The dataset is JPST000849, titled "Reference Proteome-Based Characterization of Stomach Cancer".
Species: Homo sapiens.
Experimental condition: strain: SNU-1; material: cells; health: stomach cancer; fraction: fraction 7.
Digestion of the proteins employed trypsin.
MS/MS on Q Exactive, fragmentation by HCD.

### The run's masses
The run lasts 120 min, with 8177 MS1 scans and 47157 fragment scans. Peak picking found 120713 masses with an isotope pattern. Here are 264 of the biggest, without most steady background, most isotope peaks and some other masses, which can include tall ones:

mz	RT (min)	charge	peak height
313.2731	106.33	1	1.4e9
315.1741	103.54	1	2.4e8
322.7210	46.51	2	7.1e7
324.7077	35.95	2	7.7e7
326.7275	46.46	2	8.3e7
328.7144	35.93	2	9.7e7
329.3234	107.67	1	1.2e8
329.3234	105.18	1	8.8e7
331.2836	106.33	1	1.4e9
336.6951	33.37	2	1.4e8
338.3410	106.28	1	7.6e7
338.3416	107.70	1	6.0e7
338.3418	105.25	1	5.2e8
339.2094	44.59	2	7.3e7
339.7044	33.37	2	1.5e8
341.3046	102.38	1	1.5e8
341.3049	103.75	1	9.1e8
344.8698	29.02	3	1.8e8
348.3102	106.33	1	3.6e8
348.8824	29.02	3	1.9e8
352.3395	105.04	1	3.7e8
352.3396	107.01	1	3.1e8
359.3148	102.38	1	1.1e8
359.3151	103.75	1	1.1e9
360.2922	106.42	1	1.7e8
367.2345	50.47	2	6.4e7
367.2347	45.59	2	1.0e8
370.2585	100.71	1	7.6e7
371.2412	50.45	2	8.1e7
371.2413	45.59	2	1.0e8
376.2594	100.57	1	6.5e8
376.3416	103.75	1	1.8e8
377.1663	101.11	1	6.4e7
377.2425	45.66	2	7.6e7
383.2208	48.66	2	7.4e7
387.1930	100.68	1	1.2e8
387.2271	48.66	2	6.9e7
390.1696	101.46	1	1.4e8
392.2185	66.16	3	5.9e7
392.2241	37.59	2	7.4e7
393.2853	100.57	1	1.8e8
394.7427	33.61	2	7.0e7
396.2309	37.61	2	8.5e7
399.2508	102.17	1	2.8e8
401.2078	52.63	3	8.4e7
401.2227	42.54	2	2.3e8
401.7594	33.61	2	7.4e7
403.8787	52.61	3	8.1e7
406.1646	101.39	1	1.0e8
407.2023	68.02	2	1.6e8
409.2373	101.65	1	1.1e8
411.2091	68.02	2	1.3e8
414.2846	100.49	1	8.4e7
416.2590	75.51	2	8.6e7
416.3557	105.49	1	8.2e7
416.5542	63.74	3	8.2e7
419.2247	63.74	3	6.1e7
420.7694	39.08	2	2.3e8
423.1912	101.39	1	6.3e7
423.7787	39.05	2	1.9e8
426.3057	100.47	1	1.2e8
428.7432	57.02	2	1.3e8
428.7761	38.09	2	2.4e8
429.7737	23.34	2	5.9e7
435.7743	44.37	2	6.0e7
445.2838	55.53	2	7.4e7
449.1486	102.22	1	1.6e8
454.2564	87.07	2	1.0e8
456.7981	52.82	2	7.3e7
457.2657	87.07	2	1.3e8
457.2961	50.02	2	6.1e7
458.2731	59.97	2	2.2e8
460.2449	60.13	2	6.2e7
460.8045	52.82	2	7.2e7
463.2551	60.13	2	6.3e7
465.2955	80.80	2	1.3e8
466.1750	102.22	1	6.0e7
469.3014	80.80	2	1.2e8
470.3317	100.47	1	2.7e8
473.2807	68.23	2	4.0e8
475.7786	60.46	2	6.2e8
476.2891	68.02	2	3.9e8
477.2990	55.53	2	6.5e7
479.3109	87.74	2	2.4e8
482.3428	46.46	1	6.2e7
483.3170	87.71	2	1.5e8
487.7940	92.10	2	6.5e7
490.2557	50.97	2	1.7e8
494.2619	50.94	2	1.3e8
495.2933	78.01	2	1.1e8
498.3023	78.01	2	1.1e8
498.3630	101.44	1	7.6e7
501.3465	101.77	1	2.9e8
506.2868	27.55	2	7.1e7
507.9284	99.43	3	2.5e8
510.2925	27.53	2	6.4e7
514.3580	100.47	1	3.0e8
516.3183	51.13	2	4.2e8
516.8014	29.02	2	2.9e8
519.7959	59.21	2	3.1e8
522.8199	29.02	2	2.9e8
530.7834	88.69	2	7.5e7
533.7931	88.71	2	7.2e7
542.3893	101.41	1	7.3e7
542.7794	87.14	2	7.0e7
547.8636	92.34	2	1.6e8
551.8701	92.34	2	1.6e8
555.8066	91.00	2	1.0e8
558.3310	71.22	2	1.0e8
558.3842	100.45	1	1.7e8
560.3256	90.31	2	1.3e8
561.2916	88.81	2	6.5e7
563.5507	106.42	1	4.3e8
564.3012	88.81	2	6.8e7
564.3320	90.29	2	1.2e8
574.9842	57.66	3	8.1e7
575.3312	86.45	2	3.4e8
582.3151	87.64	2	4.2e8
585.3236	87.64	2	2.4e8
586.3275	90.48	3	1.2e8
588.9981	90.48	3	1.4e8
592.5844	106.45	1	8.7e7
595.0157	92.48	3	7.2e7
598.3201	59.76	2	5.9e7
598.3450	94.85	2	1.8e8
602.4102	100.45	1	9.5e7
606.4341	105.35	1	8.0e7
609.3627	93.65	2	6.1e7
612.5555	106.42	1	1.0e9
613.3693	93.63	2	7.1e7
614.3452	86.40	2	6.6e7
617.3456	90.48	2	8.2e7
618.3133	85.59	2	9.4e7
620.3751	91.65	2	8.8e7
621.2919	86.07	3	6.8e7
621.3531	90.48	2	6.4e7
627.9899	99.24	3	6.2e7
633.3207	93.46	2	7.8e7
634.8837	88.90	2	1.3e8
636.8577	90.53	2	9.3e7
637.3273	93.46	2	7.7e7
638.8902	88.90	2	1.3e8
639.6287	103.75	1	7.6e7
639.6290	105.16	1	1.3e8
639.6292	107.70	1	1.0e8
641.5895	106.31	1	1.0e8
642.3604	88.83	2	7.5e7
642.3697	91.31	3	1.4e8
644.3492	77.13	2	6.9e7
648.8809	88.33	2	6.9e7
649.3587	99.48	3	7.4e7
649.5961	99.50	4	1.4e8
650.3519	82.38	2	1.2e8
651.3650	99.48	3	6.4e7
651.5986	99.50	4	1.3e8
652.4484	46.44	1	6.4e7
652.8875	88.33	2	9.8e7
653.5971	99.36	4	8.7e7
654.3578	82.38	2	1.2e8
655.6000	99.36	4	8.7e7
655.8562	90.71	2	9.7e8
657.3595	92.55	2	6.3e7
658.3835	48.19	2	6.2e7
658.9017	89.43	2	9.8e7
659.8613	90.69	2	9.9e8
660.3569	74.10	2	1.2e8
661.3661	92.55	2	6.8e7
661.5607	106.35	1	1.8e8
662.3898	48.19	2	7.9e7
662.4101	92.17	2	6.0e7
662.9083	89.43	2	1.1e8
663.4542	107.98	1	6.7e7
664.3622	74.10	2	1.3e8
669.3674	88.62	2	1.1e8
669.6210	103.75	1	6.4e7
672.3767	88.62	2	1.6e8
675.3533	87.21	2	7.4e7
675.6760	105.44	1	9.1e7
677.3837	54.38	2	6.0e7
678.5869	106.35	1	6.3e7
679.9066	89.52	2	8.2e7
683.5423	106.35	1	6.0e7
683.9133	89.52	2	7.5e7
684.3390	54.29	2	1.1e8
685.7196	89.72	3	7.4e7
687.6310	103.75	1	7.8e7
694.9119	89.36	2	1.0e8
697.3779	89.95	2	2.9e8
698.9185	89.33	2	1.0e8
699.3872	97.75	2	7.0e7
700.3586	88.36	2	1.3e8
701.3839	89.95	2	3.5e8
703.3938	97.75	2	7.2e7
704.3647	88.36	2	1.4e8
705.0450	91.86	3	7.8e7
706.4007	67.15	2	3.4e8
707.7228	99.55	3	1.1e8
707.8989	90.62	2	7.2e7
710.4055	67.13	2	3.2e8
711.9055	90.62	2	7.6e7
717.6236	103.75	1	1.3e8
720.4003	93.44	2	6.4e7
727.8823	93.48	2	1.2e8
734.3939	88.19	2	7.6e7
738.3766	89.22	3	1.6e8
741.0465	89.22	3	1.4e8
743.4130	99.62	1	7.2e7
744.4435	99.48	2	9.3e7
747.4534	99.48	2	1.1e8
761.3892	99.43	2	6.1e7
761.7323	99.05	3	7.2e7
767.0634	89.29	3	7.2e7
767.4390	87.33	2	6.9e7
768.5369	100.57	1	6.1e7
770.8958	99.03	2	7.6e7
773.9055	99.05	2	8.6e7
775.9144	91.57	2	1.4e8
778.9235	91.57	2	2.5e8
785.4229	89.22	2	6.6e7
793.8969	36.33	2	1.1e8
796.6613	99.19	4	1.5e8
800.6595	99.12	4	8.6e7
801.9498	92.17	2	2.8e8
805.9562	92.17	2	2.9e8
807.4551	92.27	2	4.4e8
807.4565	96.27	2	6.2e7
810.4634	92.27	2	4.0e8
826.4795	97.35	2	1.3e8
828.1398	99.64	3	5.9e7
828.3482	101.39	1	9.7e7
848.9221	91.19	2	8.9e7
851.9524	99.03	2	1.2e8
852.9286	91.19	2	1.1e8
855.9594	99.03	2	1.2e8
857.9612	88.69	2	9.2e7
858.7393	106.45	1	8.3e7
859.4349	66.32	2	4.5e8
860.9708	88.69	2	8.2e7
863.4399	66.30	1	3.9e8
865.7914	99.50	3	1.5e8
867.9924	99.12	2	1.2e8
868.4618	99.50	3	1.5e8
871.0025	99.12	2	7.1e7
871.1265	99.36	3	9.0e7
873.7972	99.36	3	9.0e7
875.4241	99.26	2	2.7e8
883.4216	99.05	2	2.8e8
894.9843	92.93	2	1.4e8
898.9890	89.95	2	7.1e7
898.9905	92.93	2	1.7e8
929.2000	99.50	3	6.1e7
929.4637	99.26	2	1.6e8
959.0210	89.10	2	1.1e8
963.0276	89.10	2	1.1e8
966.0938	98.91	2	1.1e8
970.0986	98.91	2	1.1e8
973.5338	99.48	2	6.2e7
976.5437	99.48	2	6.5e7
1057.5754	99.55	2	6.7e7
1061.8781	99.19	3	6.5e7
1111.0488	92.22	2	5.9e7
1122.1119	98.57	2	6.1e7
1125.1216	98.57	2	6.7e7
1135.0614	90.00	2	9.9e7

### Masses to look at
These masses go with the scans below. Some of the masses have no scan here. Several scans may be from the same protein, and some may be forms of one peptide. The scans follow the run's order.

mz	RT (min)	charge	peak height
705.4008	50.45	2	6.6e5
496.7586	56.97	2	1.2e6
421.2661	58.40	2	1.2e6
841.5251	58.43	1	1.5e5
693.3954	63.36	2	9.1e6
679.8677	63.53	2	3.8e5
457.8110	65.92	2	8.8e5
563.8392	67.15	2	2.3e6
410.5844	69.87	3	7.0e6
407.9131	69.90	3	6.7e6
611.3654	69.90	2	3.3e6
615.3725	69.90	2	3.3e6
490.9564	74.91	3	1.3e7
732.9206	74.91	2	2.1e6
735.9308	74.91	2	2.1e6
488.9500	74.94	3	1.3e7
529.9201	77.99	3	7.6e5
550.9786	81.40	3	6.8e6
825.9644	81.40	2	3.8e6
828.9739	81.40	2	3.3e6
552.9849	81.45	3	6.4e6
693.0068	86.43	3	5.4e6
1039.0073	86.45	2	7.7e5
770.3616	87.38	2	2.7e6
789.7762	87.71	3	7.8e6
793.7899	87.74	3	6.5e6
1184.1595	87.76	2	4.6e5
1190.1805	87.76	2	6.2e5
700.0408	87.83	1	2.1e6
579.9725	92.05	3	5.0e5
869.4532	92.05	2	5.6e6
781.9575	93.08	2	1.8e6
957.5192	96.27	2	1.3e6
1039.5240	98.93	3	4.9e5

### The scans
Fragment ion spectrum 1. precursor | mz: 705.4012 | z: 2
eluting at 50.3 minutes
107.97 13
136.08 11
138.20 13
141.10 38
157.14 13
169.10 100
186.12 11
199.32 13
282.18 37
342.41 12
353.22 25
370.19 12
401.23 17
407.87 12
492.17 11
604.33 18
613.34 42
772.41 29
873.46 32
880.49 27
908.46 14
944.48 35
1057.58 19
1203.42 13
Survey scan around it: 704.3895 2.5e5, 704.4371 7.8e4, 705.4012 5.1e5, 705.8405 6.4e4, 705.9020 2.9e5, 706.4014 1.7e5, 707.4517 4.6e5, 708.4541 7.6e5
First choice: LAPALATGNTVVM[Oxidation]K[Label:13C(6)15N(2)]
Match confidence: secure
From: Aldehyde dehydrogenase X, mitochondrial (ALDH1B1, P30837)
Fragment ions: y3 (401.23), y7 (772.41), y8 (873.46), y9 (944.48), y10 (1057.58), y12++ (613.34), b3 (282.18), b4 (353.22), y9-CH4SO (880.49), y12-H2O++ (604.33), a2 (157.14), int. AP-CO (141.10), int. AP (169.10)

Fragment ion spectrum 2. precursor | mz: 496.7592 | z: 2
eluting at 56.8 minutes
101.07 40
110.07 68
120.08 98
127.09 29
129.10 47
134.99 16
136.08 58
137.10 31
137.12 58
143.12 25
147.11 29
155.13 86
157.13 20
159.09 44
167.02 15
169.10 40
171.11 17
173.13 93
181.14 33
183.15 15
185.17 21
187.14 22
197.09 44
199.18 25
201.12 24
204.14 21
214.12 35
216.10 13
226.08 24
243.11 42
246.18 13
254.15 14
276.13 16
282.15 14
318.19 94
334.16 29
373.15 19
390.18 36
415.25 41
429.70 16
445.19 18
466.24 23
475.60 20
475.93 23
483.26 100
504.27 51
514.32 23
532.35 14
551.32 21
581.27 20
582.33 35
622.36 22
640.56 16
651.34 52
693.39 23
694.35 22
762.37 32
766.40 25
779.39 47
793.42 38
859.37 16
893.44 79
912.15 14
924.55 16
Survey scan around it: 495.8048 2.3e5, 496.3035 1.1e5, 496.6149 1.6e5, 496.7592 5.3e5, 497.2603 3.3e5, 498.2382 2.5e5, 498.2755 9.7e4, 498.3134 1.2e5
First choice: VNQFWYK[Label:13C(6)15N(2)]
Match confidence: secure
From: Crooked neck-like protein 1 (CRNKL1, Q9BZJ0)
Fragment ions: y1 (155.13), y2 (318.19), y3 (504.27), y4 (651.34), y5 (779.39), y6 (893.44), b2 (214.12), y1-H2O (137.12), y5-NH3 (762.37), b2-NH3 (197.09), int. NQF (390.18), immonium Q (101.07), immonium F (120.08), immonium Y (136.08), immonium W (159.09)

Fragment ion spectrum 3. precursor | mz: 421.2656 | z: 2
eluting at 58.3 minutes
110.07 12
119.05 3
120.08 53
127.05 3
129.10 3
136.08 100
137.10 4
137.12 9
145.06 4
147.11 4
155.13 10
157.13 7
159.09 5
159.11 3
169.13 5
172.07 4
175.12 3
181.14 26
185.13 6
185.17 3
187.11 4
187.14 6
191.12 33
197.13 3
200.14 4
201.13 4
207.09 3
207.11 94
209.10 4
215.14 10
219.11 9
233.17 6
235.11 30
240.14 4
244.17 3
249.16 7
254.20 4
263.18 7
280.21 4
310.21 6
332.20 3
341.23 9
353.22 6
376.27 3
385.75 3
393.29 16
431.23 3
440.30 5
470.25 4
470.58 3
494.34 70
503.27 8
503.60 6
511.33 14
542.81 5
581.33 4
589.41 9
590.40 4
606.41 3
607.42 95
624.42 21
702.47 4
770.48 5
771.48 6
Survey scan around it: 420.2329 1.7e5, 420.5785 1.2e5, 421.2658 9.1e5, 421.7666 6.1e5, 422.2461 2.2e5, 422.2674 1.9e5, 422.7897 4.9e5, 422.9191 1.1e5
First choice: AYLTLVR[Label:13C(6)]
Match confidence: secure
From: Annexin A13 (ANXA13, P27216)
Fragment ions: y1 (181.14), y2 (280.21), y3 (393.29), y4 (494.34), y5 (607.42), y6 (770.48), y6++ (385.75), b2 (235.11), y2-NH3 (263.18), y3-NH3 (376.27), y5-H2O (589.41), y5-NH3 (590.40), b4-H2O (431.23), a2 (207.11), int. LT-CO (187.14), int. LT-H2O (197.13), int. LT (215.14), immonium Y (136.08)

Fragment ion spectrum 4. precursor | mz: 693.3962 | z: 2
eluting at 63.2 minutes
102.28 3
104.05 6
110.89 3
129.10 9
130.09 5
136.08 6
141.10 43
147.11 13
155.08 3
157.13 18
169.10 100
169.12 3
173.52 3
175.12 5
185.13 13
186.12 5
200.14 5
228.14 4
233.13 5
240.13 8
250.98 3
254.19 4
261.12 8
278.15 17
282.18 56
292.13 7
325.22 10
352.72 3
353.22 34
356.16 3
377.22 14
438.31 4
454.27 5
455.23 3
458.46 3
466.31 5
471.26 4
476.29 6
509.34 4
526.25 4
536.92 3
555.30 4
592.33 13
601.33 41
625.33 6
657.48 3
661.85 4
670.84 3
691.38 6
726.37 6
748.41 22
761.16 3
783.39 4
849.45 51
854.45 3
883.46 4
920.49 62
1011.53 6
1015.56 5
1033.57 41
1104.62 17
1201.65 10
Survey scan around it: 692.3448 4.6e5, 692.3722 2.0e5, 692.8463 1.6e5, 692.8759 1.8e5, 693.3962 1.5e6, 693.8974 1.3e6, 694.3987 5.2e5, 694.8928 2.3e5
Compared with scan 1, the neutral mass is about 24.01 Da lighter. Recurring here: scan 1's b3 and b4. Shifted by that mass: scan 1's y3 to 377.22, y7 to 748.41, y8 to 849.45, y9 to 920.49, y10 to 1033.57.
First choice: LAPALATGNTVVMK
Match confidence: secure
From: Aldehyde dehydrogenase X, mitochondrial (ALDH1B1, P30837)
Fragment ions: y1 (147.11), y2 (278.15), y3 (377.22), y4 (476.29), y6 (691.38), y7 (748.41), y8 (849.45), y9 (920.49), y10 (1033.57), y11 (1104.62), y12 (1201.65), y12++ (601.33), b2 (185.13), b3 (282.18), b4 (353.22), b5 (466.31), y1-H2O (129.10), y1-NH3 (130.09), y2-NH3 (261.12), y10-H2O (1015.56), y12-H2O++ (592.33), a2 (157.13), a3 (254.19), a4 (325.22), a5 (438.31), int. AP-CO (141.10), int. AP (169.10), int. APA (240.13), int. PALAT (454.27), immonium M (104.05)

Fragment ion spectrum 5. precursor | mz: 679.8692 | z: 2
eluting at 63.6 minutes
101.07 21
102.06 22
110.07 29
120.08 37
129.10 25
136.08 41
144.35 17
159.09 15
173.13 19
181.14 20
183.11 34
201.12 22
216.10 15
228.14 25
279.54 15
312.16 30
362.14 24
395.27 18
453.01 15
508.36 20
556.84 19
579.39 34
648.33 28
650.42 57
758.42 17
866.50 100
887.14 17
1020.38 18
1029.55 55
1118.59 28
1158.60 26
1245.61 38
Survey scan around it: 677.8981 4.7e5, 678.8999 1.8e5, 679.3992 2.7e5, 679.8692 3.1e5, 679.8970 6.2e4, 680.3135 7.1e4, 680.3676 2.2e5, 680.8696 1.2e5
First choice: ISEYSEAAITIR[Label:13C(6)]
Match confidence: secure
From: Probable ATP-dependent RNA helicase DDX46 (DDX46, Q7L014)
Fragment ions: y1 (181.14), y3 (395.27), y4 (508.36), y5 (579.39), y6 (650.42), y8 (866.50), y9 (1029.55), y10 (1158.60), b2 (201.12), b2-H2O (183.11), b3-H2O (312.16), a2 (173.13), immonium E (102.06), immonium Y (136.08)

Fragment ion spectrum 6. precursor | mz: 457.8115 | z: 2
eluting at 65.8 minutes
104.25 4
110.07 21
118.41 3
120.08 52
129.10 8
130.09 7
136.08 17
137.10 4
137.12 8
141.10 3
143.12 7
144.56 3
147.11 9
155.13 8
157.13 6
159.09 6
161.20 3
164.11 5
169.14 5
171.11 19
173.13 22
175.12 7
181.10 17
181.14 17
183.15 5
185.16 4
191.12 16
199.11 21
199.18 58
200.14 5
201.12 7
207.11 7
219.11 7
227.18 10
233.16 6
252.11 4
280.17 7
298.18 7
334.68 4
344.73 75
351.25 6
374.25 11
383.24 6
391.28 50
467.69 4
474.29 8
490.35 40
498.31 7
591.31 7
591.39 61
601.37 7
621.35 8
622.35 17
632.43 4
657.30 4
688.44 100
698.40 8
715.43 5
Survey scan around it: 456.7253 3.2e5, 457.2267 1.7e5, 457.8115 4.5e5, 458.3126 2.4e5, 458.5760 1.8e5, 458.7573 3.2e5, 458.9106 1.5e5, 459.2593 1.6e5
First choice: LIPTVPLR[Label:13C(6)]
Match confidence: secure
From: RNA N(6)-adenosine-methyltransferase METTL16 (METTL16, Q86W50)
Fragment ions: y1 (181.14), y3 (391.28), y4 (490.35), y5 (591.39), y6 (688.44), y6++ (344.73), b2 (227.18), y1-NH3 (164.11), y3-NH3 (374.25), a2 (199.18), int. PT-CO (171.11), int. TV-CO (173.13), int. PT-H2O (181.10), int. PT (199.11), int. TV (201.12), int. PTV-H2O (280.17), int. PTV (298.18)

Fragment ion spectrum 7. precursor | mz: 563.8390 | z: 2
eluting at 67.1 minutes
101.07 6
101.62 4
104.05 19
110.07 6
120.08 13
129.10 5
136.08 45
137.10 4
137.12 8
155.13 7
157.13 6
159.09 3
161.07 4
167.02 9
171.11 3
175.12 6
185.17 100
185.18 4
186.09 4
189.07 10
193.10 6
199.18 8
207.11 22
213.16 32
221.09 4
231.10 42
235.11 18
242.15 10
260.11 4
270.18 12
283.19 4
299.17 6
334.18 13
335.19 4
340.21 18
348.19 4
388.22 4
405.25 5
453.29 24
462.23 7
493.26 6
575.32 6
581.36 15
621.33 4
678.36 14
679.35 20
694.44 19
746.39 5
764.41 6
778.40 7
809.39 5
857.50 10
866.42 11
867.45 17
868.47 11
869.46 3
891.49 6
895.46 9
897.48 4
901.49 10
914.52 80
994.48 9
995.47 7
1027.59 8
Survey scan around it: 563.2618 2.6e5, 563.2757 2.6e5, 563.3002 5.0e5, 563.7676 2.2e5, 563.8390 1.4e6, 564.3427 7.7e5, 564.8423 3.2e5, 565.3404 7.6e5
First choice: VLGYIQLGQK[Label:13C(6)15N(2)]
Match confidence: secure
From: Aldehyde dehydrogenase X, mitochondrial (ALDH1B1, P30837)
Fragment ions: y1 (155.13), y2 (283.19), y3 (340.21), y4 (453.29), y5 (581.36), y6 (694.44), y7 (857.50), y8 (914.52), y9 (1027.59), b2 (213.16), b3 (270.18), y1-H2O (137.12), a2 (185.17), int. LG (171.11), int. GQ (186.09), int. GY-CO (193.10), int. GY (221.09), int. IQ (242.15), int. QLG (299.17), int. LGY (334.18), int. GYIQ (462.23), immonium Q (101.07), immonium Y (136.08)

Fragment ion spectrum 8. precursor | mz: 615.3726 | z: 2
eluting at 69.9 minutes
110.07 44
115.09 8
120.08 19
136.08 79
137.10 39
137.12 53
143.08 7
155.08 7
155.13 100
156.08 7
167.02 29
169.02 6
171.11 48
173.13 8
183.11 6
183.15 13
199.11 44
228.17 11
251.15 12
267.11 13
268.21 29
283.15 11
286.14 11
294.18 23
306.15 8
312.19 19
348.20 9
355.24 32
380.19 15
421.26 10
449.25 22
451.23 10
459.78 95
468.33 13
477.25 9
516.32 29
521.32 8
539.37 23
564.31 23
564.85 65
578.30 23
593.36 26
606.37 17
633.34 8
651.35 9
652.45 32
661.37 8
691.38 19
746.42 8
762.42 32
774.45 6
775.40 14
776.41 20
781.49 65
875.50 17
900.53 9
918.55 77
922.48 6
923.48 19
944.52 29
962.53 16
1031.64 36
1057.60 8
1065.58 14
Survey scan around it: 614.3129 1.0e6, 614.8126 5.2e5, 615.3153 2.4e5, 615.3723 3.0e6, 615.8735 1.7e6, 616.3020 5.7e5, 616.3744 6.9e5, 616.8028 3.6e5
First choice: TPLHEIALSIK[Label:13C(6)15N(2)]
Match confidence: secure
From: ATP-dependent RNA helicase A (DHX9, Q08211)
Fragment ions: y1 (155.13), y2 (268.21), y3 (355.24), y4 (468.33), y5 (539.37), y6 (652.45), y7 (781.49), y8 (918.55), y8++ (459.78), y9 (1031.64), y9++ (516.32), y10++ (564.85), b2 (199.11), b3 (312.19), b4 (449.25), b5 (578.30), b6 (691.38), b7 (762.42), b8 (875.50), b9 (962.53), y1-H2O (137.12), b3-H2O (294.18), b9-H2O (944.52), b10-H2O (1057.60), a2 (171.11), a4 (421.26), int. LH (251.15), int. HE (267.11), int. PLH (348.20), int. LHE (380.19), int. HEIA (451.23), int. PLHE (477.25), int. PLHEIA (661.37), immonium H (110.07)

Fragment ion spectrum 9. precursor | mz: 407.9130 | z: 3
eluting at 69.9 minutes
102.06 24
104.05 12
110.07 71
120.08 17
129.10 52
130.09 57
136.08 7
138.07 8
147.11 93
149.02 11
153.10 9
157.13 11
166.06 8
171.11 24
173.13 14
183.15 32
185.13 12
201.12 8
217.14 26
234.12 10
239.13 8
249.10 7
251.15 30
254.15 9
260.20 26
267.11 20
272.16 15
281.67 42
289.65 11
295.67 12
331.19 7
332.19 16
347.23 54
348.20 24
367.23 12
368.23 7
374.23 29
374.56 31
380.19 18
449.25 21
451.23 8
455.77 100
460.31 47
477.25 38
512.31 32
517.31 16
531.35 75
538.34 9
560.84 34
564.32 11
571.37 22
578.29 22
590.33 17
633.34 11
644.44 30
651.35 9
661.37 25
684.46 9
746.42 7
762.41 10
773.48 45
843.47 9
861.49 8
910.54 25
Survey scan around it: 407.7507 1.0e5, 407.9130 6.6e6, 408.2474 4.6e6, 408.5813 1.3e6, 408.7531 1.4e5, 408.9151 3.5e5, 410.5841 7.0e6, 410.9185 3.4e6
Against scan 8, this peptide measures about 8.01 Da lighter. Shared peaks include scan 8's b4, b5 and b7. Shifted by that mass: scan 8's y1 to 147.11, y2 to 260.20, y3 to 347.23, y4 to 460.31, y5 to 531.35.
First choice: TPLHEIALSIK
Match confidence: secure
From: ATP-dependent RNA helicase A (DHX9, Q08211)
Fragment ions: y1 (147.11), y2 (260.20), y3 (347.23), y4 (460.31), y5 (531.35), y6 (644.44), y7 (773.48), y8 (910.54), y8++ (455.77), y9++ (512.31), y10++ (560.84), y10+++ (374.23), b4 (449.25), b5 (578.29), b5++ (289.65), b7 (762.41), y1-H2O (129.10), y1-NH3 (130.09), a2 (171.11), int. IA-CO (157.13), int. LS-CO (173.13), int. IA (185.13), int. LS (201.12), int. HE-H2O (249.10), int. LH (251.15), int. ALS-H2O (254.15), int. HE (267.11), int. ALS (272.16), int. PLH (348.20), int. LHE (380.19), int. HEIA (451.23), int. PLHE (477.25), int. PLHEI (590.33), int. PLHEIA (661.37), immonium E (102.06), immonium H (110.07), y10+++ isotope (374.56)

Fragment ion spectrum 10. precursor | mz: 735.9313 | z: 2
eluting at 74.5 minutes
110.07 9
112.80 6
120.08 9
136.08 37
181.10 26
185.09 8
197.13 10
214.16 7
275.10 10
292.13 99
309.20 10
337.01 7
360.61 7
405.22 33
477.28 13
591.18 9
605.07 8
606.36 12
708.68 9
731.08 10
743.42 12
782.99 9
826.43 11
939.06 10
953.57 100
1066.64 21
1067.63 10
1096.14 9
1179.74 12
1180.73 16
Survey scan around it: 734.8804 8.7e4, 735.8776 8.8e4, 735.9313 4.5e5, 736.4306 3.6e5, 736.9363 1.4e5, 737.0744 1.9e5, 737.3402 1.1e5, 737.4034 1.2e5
First choice: YQILPLHSQIPR[Label:13C(6)]
Match confidence: probable
From: ATP-dependent RNA helicase A (DHX9, Q08211)
Fragment ions: y5 (606.36), y6 (743.42), y8 (953.57), y8++ (477.28), y9 (1066.64), y10 (1179.74), b2 (292.13), b3 (405.22), b2-NH3 (275.10), immonium H (110.07), immonium Y (136.08), y10 isotope (1180.73)

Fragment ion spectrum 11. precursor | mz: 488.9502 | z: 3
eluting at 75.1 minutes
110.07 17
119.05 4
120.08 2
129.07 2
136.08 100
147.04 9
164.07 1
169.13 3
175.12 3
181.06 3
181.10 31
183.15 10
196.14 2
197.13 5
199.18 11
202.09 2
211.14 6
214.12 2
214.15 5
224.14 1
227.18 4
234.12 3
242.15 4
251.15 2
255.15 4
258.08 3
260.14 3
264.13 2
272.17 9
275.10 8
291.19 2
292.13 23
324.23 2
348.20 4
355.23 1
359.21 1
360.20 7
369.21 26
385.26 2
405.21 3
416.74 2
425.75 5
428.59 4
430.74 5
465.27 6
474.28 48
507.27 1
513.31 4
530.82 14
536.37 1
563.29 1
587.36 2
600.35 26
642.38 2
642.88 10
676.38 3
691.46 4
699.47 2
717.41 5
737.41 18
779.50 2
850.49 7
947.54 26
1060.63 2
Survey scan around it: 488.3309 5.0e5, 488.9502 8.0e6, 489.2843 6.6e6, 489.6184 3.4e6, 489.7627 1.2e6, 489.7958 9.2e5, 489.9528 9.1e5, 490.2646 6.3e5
Compared with scan 10, this peptide measures about 6.02 Da lighter. Shared peaks include that scan's b2 and b3. Moved by the same mass, divided by the ion's charge: that scan's y5 to 600.35, y6 to 737.41, y8 to 947.54, y8++ to 474.28, y9 to 1060.63.
First choice: YQILPLHSQIPR
Match confidence: secure
From: ATP-dependent RNA helicase A (DHX9, Q08211)
Fragment ions: y1 (175.12), y2 (272.17), y3 (385.26), y4 (513.31), y5 (600.35), y6 (737.41), y6++ (369.21), y7 (850.49), y7++ (425.75), y8 (947.54), y8++ (474.28), y9 (1060.63), y9++ (530.82), y10++ (587.36), b2 (292.13), b3 (405.21), y2-NH3 (255.15), y6-H2O++ (360.20), y7-H2O++ (416.74), y8-H2O++ (465.27), y11-H2O++ (642.38), y11-NH3++ (642.88), b2-NH3 (275.10), a2 (264.13), int. LP-CO (183.15), int. IL-CO (199.18), int. LP (211.14), int. QI-CO (214.15), int. IL (227.18), int. QI (242.15), int. LH (251.15), int. ILP (324.23), int. PLH (348.20), int. QIL (355.23), int. PLHSQ (563.29), int. PLHSQI (676.38), immonium H (110.07), immonium Y (136.08)

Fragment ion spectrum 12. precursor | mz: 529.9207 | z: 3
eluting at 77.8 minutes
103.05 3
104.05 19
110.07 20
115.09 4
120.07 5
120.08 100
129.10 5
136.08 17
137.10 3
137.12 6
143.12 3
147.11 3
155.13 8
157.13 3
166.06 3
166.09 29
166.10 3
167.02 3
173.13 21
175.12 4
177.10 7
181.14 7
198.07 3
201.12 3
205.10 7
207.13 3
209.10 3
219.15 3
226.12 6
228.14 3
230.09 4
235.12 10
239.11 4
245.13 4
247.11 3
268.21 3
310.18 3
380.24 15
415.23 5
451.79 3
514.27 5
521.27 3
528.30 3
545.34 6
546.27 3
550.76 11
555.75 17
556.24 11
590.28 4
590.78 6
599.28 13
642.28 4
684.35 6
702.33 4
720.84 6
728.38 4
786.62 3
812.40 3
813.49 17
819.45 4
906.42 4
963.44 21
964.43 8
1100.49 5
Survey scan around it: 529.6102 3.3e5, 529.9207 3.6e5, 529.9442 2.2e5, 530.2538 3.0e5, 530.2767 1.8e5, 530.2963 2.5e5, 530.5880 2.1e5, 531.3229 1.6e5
First choice: FGSVPHGGFGMGFER[Label:13C(6)]
Match confidence: secure
From: Asparaginyl-tRNA synthetase (NARS2, Q96I59)
Fragment ions: y1 (181.14), y2 (310.18), y4 (514.27), y6 (702.33), y8 (906.42), y9 (963.44), y10 (1100.49), y10++ (550.76), y11++ (599.28), y14++ (720.84), b2 (205.10), y11-H2O++ (590.28), y11-NH3++ (590.78), a2 (177.10), int. PH-CO (207.13), int. PH (235.12), immonium M (104.05), immonium H (110.07), immonium F (120.08)

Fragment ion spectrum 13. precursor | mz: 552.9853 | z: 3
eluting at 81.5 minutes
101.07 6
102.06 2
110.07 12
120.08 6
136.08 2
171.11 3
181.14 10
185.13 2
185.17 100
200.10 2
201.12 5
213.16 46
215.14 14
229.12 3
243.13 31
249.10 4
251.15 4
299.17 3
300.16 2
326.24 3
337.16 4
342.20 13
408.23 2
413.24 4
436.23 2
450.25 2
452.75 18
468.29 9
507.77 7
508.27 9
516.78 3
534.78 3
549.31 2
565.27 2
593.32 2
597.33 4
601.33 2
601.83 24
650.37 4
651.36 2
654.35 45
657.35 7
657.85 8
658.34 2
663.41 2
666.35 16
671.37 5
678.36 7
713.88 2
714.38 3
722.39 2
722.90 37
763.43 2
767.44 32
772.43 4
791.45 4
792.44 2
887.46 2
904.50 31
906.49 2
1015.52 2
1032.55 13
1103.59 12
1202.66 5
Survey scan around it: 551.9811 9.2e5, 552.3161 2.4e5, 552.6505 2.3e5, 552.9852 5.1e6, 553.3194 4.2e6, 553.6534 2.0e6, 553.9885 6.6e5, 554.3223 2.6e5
First choice: LVLEVAQHLGESTVR[Label:13C(6)]
Match confidence: secure
From: ATP synthase F(1) complex subunit beta, mitochondrial (ATP5F1B, P06576)
Fragment ions: y1 (181.14), y4 (468.29), y5 (597.33), y5++ (299.17), y6 (654.35), y7 (767.44), y8 (904.50), y8++ (452.75), y9 (1032.55), y9++ (516.78), y10 (1103.59), y11 (1202.66), y11++ (601.83), y12++ (666.35), y13++ (722.90), y14++ (772.43), b2 (213.16), b3 (326.24), y8-NH3 (887.46), y9-H2O++ (507.77), y9-NH3++ (508.27), y11-NH3++ (593.32), y12-H2O++ (657.35), y13-NH3++ (714.38), a2 (185.17), int. VA (171.11), int. AQ (200.10), int. TV (201.12), int. LE-CO (215.14), int. EV (229.12), int. LE (243.13), int. HL (251.15), int. EVA (300.16), int. AQH (337.16), int. VLE (342.20), int. LEVA (413.24), int. VAQH (436.23), int. AQHL (450.25), immonium Q (101.07), immonium E (102.06), immonium H (110.07), y12-H2O++ isotope (657.85)

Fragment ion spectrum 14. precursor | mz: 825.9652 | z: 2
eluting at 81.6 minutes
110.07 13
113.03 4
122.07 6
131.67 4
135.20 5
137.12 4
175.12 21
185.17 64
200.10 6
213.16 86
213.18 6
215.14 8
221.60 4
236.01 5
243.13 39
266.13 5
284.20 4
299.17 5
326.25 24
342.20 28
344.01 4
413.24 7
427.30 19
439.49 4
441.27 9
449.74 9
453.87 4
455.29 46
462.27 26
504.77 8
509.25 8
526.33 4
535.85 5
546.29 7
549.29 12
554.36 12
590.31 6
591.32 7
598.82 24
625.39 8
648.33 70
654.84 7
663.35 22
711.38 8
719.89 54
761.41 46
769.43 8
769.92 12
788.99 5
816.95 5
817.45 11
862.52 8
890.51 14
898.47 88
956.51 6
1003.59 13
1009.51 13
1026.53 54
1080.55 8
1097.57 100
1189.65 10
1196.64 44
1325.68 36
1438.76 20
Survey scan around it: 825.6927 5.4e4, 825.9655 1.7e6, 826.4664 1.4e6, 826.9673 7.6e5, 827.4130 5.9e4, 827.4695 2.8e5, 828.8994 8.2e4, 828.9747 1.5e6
Compared with scan 13, this peptide measures about 6.02 Da lighter. Shared peaks include scan 13's b2 and b3. Shifted by that mass: scan 13's y1 to 175.12, y4 to 462.27, y6 to 648.33, y7 to 761.41, y8 to 898.47.
First choice: LVLEVAQHLGESTVR
Match confidence: secure
From: ATP synthase F(1) complex subunit beta, mitochondrial (ATP5F1B, P06576)
Fragment ions: y1 (175.12), y4 (462.27), y6 (648.33), y7 (761.41), y8 (898.47), y8++ (449.74), y9 (1026.53), y10 (1097.57), y10++ (549.29), y11 (1196.64), y11++ (598.82), y12 (1325.68), y12++ (663.35), y13 (1438.76), y13++ (719.89), y14++ (769.43), b2 (213.16), b3 (326.25), b4 (455.29), b5 (554.36), b6 (625.39), b8 (890.51), b9 (1003.59), b11 (1189.65), y9-NH3 (1009.51), y9-H2O++ (504.77), y10-NH3 (1080.55), y11-NH3++ (590.31), y12-NH3++ (654.84), y13-NH3++ (711.38), a2 (185.17), a8 (862.52), prec-H2O++ (816.95), prec-NH3++ (817.45), int. AQ (200.10), int. LE-CO (215.14), int. LE (243.13), int. QH (266.13), int. VAQ (299.17), int. VLE (342.20), int. LEVA (413.24), int. VLEV (441.27), immonium H (110.07)

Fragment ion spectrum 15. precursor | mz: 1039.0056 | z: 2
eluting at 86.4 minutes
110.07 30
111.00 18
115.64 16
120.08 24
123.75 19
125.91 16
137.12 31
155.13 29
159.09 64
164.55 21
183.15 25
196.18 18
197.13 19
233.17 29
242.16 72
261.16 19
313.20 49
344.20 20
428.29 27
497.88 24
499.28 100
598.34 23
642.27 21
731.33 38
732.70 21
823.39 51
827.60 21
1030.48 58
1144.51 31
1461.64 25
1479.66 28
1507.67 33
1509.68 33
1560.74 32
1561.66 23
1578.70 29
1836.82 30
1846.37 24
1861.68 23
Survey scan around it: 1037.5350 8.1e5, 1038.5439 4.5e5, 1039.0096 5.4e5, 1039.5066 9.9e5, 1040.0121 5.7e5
First choice: LFTAHNNMTNYATVWASK[Label:13C(6)15N(2)]
Match confidence: probable
From: ATP-dependent RNA helicase A (DHX9, Q08211)
Fragment ions: y1 (155.13), y2 (242.16), y3 (313.20), y4 (499.28), y5 (598.34), b2 (261.16), b9 (1030.48), b10 (1144.51), b13 (1479.66), y1-H2O (137.12), b3-H2O (344.20), b13-H2O (1461.64), b13-H2O++ (731.33), b14-H2O (1560.74), a2 (233.17), immonium H (110.07), immonium F (120.08), immonium W (159.09)

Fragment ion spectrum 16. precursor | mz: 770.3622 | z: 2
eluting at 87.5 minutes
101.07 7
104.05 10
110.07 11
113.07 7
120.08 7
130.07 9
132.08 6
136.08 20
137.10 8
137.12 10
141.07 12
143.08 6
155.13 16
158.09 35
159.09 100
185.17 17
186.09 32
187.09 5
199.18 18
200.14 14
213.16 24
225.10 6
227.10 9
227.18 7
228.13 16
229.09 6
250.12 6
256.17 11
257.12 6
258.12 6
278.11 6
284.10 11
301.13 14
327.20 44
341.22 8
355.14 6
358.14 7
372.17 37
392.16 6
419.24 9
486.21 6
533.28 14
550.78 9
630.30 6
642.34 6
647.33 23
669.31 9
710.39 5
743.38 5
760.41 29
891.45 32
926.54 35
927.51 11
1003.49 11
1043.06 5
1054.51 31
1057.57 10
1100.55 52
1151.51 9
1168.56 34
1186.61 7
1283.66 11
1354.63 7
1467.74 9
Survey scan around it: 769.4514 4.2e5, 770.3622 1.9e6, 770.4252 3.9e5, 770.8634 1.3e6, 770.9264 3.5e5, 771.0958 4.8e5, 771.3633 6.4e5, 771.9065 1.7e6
First choice: NAWNYMLNNYTK[Label:13C(6)15N(2)]
Match confidence: secure
From: Methylsterol monooxygenase 1 (MSMO1, Q15800)
Fragment ions: y1 (155.13), y2 (256.17), y3 (419.24), y4 (533.28), y5 (647.33), y6 (760.41), y7 (891.45), y8 (1054.51), y9 (1168.56), y10 (1354.63), b2 (186.09), b3 (372.17), b4 (486.21), y1-H2O (137.12), y5-NH3 (630.30), y6-NH3 (743.38), y10-NH3++ (669.31), b3-NH3 (355.14), a2 (158.09), int. LN-CO (200.14), int. LN (228.13), int. NN (229.09), int. NY-CO (250.12), int. AW (258.12), int. NY (278.11), int. WN (301.13), int. NNY (392.16), immonium M (104.05), immonium Y (136.08), immonium W (159.09)

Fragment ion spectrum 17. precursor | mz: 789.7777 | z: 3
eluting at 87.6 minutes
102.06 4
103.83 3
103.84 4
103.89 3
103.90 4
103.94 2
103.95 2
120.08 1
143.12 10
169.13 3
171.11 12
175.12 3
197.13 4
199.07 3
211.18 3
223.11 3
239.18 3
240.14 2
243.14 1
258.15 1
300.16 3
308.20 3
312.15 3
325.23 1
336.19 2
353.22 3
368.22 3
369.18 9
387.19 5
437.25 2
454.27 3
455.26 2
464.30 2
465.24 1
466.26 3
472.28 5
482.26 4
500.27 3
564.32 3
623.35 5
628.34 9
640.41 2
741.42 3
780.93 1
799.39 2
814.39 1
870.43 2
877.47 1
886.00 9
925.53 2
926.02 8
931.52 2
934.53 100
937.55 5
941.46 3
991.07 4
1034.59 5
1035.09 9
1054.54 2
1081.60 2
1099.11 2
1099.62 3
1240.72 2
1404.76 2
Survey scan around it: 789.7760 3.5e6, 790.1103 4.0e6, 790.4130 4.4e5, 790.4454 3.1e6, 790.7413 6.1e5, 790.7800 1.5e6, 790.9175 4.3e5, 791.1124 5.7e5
First choice: GLESLPPLRPQQNPVLPVAGER
Match confidence: secure
From: Methionine--tRNA ligase, cytoplasmic (MARS1, P56192)
Fragment ions: y1 (175.12), y6 (628.34), y7 (741.42), y9 (937.55), y13 (1404.76), y14++ (780.93), y16++ (886.00), y17++ (934.53), y18++ (991.07), y19++ (1034.59), y20++ (1099.11), b2 (171.11), b3 (300.16), b4 (387.19), b5 (500.27), y17-H2O++ (925.53), y17-NH3++ (926.02), b4-H2O (369.18), b5-H2O (482.26), a2 (143.12), a5 (472.28), int. PV-CO (169.13), int. PV (197.13), int. LE (243.14), int. LPP (308.20), int. PPLR (464.30), immonium E (102.06), y19++ isotope (1035.09)

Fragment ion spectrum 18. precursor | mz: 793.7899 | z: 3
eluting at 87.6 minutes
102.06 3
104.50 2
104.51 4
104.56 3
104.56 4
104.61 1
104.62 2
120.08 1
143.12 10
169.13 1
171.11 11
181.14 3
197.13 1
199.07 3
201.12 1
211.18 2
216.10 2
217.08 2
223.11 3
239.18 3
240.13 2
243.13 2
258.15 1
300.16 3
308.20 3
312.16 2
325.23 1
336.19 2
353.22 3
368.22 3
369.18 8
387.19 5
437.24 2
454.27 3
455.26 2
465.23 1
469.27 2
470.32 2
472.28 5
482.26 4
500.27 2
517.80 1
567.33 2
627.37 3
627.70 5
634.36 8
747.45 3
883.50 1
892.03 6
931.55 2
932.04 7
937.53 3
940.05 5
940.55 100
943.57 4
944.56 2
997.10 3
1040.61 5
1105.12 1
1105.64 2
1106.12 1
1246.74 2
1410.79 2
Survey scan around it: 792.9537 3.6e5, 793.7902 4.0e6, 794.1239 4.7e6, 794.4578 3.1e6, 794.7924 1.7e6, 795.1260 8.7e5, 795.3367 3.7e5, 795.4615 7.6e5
Against scan 17, this peptide measures about 12.04 Da heavier. Shared peaks include that scan's b2, b3, b4 and b5. Shifted by that mass, divided by the ion's charge: that scan's y16++ to 892.03, y17++ to 940.55, y18++ to 997.10, y19++ to 1040.61, y20++ to 1105.12.
First choice: GLESLPPLR[Label:13C(6)]PQQNPVLPVAGER[Label:13C(6)]
Match confidence: probable
From: Methionine--tRNA ligase, cytoplasmic (MARS1, P56192)
Fragment ions: y1 (181.14), y6 (634.36), y7 (747.45), y9 (943.57), y13 (1410.79), y16++ (892.03), y17++ (940.55), y18++ (997.10), y19++ (1040.61), y20++ (1105.12), b2 (171.11), b3 (300.16), b4 (387.19), b5 (500.27), y16-NH3++ (883.50), y17-H2O++ (931.55), y17-NH3++ (932.04), b4-H2O (369.18), b5-H2O (482.26), a2 (143.12), a5 (472.28), int. PV-CO (169.13), int. PV (197.13), int. ES-H2O (199.07), int. SL (201.12), int. ES (217.08), int. LE (243.13), int. LPP (308.20), int. PPLR[Label:13C(6)] (470.32), immonium E (102.06)

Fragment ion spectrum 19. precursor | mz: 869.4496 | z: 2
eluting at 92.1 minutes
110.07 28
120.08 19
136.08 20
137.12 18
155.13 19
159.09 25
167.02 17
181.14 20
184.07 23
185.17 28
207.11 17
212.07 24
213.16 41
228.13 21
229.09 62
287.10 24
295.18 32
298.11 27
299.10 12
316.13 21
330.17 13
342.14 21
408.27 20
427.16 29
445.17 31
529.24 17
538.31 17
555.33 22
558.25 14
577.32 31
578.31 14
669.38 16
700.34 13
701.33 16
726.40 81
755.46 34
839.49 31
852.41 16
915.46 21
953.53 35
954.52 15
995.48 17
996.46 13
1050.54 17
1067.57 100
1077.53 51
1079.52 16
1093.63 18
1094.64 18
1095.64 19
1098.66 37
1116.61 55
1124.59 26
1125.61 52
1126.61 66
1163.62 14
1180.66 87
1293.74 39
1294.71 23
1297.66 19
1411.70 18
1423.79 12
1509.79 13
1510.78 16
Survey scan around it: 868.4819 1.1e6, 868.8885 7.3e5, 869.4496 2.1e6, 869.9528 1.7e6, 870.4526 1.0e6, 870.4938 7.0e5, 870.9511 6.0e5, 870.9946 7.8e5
First choice: NNSELLNNLGNFINR[Label:13C(6)]
Match confidence: secure
From: Methionine--tRNA ligase, cytoplasmic (MARS1, P56192)
Fragment ions: y1 (181.14), y2 (295.18), y3 (408.27), y4 (555.33), y5 (669.38), y6 (726.40), y7 (839.49), y8 (953.53), y9 (1067.57), y10 (1180.66), y11 (1293.74), b2 (229.09), b3 (316.13), b4 (445.17), b5 (558.25), y4-NH3 (538.31), y9-NH3 (1050.54), y10-NH3 (1163.62), b2-NH3 (212.07), b3-H2O (298.11), b3-NH3 (299.10), b4-H2O (427.16), b9-NH3 (995.48), int. LN (228.13), int. SEL (330.17), immonium F (120.08)

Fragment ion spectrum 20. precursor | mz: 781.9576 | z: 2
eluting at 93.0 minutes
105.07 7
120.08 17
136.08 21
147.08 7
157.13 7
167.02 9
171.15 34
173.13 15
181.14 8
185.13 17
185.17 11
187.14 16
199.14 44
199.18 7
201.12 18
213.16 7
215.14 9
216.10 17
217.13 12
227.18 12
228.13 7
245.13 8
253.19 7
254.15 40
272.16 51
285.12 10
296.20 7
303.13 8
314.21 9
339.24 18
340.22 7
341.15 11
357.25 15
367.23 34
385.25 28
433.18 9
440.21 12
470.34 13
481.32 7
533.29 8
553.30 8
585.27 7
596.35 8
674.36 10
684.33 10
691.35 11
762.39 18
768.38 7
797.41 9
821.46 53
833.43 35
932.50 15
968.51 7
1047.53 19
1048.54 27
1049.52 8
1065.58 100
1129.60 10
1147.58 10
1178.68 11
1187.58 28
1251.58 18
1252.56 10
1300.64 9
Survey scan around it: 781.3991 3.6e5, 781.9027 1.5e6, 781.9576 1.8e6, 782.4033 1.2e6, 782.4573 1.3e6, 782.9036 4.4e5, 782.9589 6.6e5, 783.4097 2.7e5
First choice: LASLLPFPQDVINK[Label:13C(6)15N(2)]
Match confidence: secure
From: Aryl hydrocarbon receptor (AHR, P35869)
Fragment ions: y4 (481.32), y5 (596.35), y7 (821.46), y8 (968.51), y9 (1065.58), y9++ (533.29), y10 (1178.68), b2 (185.13), b3 (272.16), b4 (385.25), y9-NH3 (1048.54), b3-H2O (254.15), b4-H2O (367.23), a2 (157.13), a4 (357.25), int. SLL-H2O (296.20), int. SLL (314.21), int. PQD (341.15), int. PQDV (440.21), int. PQDVI (553.30), int. PFPQD (585.27), int. PFPQDV (684.33), immonium F (120.08)

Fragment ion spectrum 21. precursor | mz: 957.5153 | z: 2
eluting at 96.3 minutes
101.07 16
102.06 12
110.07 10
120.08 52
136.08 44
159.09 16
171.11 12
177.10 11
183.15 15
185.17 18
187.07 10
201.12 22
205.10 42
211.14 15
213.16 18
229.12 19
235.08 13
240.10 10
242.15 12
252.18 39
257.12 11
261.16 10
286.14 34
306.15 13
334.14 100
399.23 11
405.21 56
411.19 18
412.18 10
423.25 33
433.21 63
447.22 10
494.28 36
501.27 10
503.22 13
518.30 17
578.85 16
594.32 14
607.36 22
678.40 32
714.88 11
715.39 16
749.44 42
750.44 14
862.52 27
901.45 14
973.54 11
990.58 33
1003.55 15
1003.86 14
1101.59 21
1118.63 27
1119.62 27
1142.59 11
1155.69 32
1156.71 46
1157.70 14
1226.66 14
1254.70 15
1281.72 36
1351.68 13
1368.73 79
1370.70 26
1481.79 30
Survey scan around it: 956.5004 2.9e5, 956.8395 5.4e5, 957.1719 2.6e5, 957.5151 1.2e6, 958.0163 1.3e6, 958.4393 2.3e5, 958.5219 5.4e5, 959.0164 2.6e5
First choice: FGEVISYQQLAALAGNPK[Label:13C(6)15N(2)]
Match confidence: secure
From: Methylated-DNA--protein-cysteine methyltransferase (MGMT, P16455)
Fragment ions: y2 (252.18), y4 (423.25), y5 (494.28), y6 (607.36), y7 (678.40), y8 (749.44), y9 (862.52), y10 (990.58), y11 (1118.63), y12 (1281.72), y13 (1368.73), y14 (1481.79), b2 (205.10), b3 (334.14), b4 (433.21), y10-NH3 (973.54), y13-NH3 (1351.68), a2 (177.10), a3 (306.15), a4 (405.21), int. VI-CO (185.17), int. GE (187.07), int. IS (201.12), int. VI (213.16), int. EV (229.12), int. QL (242.15), int. QQ (257.12), int. GEV (286.14), immonium Q (101.07), immonium E (102.06), immonium F (120.08), immonium Y (136.08)

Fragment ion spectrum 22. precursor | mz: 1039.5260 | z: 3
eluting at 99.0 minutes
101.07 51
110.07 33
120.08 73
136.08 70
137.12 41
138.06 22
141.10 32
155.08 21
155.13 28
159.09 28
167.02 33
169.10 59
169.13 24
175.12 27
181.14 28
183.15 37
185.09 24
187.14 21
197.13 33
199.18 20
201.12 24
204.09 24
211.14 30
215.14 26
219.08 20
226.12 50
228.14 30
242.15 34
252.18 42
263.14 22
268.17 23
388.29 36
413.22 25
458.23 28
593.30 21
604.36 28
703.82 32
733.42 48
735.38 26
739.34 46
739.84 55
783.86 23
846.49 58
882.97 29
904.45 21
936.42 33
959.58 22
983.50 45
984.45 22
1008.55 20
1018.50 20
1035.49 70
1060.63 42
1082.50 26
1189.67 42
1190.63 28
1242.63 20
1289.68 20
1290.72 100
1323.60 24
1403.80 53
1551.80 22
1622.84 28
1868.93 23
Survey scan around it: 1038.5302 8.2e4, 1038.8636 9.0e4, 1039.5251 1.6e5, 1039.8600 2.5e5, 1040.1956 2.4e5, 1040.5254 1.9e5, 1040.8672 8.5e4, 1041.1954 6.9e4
First choice: APGFGGFGSSAVSGGSTAAM[Oxidation]ITETIIETDK[Label:13C(6)15N(2)]PK[Label:13C(6)15N(2)]
Match confidence: probable
From: Coatomer subunit delta (ARCN1, P48444)
Fragment ions: y1 (155.13), y2 (252.18), y3 (388.29), y5 (604.36), y7 (846.49), y8 (959.58), y9 (1060.63), y10 (1189.67), y11 (1290.72), y12 (1403.80), b2 (169.10), b3 (226.12), b11 (936.42), b12 (1035.49), b16 (1323.60), y1-H2O (137.12), a2 (141.10), immonium F (120.08)

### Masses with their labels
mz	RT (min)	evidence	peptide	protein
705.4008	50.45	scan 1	LAPALATGNTVVM[Oxidation]K[Label:13C(6)15N(2)]	ALDH1B1
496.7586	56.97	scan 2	VNQFWYK[Label:13C(6)15N(2)]	CRNKL1
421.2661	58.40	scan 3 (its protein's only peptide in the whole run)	AYLTLVR[Label:13C(6)]	ANXA13 (rests on one peptide)
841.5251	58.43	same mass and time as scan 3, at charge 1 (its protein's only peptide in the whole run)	AYLTLVR[Label:13C(6)]	ANXA13 (rests on one peptide)
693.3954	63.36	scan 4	LAPALATGNTVVMK	ALDH1B1
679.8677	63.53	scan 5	ISEYSEAAITIR[Label:13C(6)]	DDX46
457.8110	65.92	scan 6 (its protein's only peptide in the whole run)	LIPTVPLR[Label:13C(6)]	METTL16 (rests on one peptide)
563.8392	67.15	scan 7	VLGYIQLGQK[Label:13C(6)15N(2)]	ALDH1B1
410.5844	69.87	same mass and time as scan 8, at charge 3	TPLHEIALSIK[Label:13C(6)15N(2)]	DHX9
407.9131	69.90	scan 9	TPLHEIALSIK	DHX9
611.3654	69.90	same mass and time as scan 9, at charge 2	TPLHEIALSIK	DHX9
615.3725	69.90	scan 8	TPLHEIALSIK[Label:13C(6)15N(2)]	DHX9
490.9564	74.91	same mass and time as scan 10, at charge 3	YQILPLHSQIPR[Label:13C(6)]	DHX9
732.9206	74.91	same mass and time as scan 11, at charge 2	YQILPLHSQIPR	DHX9
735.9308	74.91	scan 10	YQILPLHSQIPR[Label:13C(6)]	DHX9
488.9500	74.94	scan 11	YQILPLHSQIPR	DHX9
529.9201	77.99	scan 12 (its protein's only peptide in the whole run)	FGSVPHGGFGMGFER[Label:13C(6)]	NARS2 (rests on one peptide)
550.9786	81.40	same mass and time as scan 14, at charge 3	LVLEVAQHLGESTVR	ATP5F1B
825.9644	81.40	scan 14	LVLEVAQHLGESTVR	ATP5F1B
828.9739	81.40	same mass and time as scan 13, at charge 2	LVLEVAQHLGESTVR[Label:13C(6)]	ATP5F1B
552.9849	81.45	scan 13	LVLEVAQHLGESTVR[Label:13C(6)]	ATP5F1B
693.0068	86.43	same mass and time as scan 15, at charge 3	LFTAHNNMTNYATVWASK[Label:13C(6)15N(2)]	DHX9
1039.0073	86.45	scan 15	LFTAHNNMTNYATVWASK[Label:13C(6)15N(2)]	DHX9
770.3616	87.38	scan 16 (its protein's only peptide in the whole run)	NAWNYMLNNYTK[Label:13C(6)15N(2)]	MSMO1 (rests on one peptide)
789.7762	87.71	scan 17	GLESLPPLRPQQNPVLPVAGER	MARS1
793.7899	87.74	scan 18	GLESLPPLR[Label:13C(6)]PQQNPVLPVAGER[Label:13C(6)]	MARS1
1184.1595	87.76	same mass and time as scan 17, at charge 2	GLESLPPLRPQQNPVLPVAGER	MARS1
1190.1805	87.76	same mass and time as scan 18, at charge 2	GLESLPPLR[Label:13C(6)]PQQNPVLPVAGER[Label:13C(6)]	MARS1
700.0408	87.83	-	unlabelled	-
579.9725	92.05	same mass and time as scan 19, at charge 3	NNSELLNNLGNFINR[Label:13C(6)]	MARS1
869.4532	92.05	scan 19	NNSELLNNLGNFINR[Label:13C(6)]	MARS1
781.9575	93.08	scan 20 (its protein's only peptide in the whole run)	LASLLPFPQDVINK[Label:13C(6)15N(2)]	AHR (rests on one peptide)
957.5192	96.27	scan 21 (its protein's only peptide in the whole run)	FGEVISYQQLAALAGNPK[Label:13C(6)15N(2)]	MGMT (rests on one peptide)
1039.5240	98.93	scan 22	APGFGGFGSSAVSGGSTAAM[Oxidation]ITETIIETDK[Label:13C(6)15N(2)]PK[Label:13C(6)15N(2)]	ARCN1

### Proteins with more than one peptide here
- Scans 1, 4 and 7: 2 peptides of Aldehyde dehydrogenase X, mitochondrial (ALDH1B1, P30837). These scans cover residues 196-209 and 370-379 of its 517 residues.
- Scans 8, 9, 10, 11 and 15: 3 peptides of ATP-dependent RNA helicase A (DHX9, Q08211). These scans cover residues 681-692, 738-755 and 796-806 of its 1270 residues.
- Scans 17, 18 and 19: 2 peptides of Methionine--tRNA ligase, cytoplasmic (MARS1, P56192). These scans cover residues 243-264 and 642-656 of its 900 residues.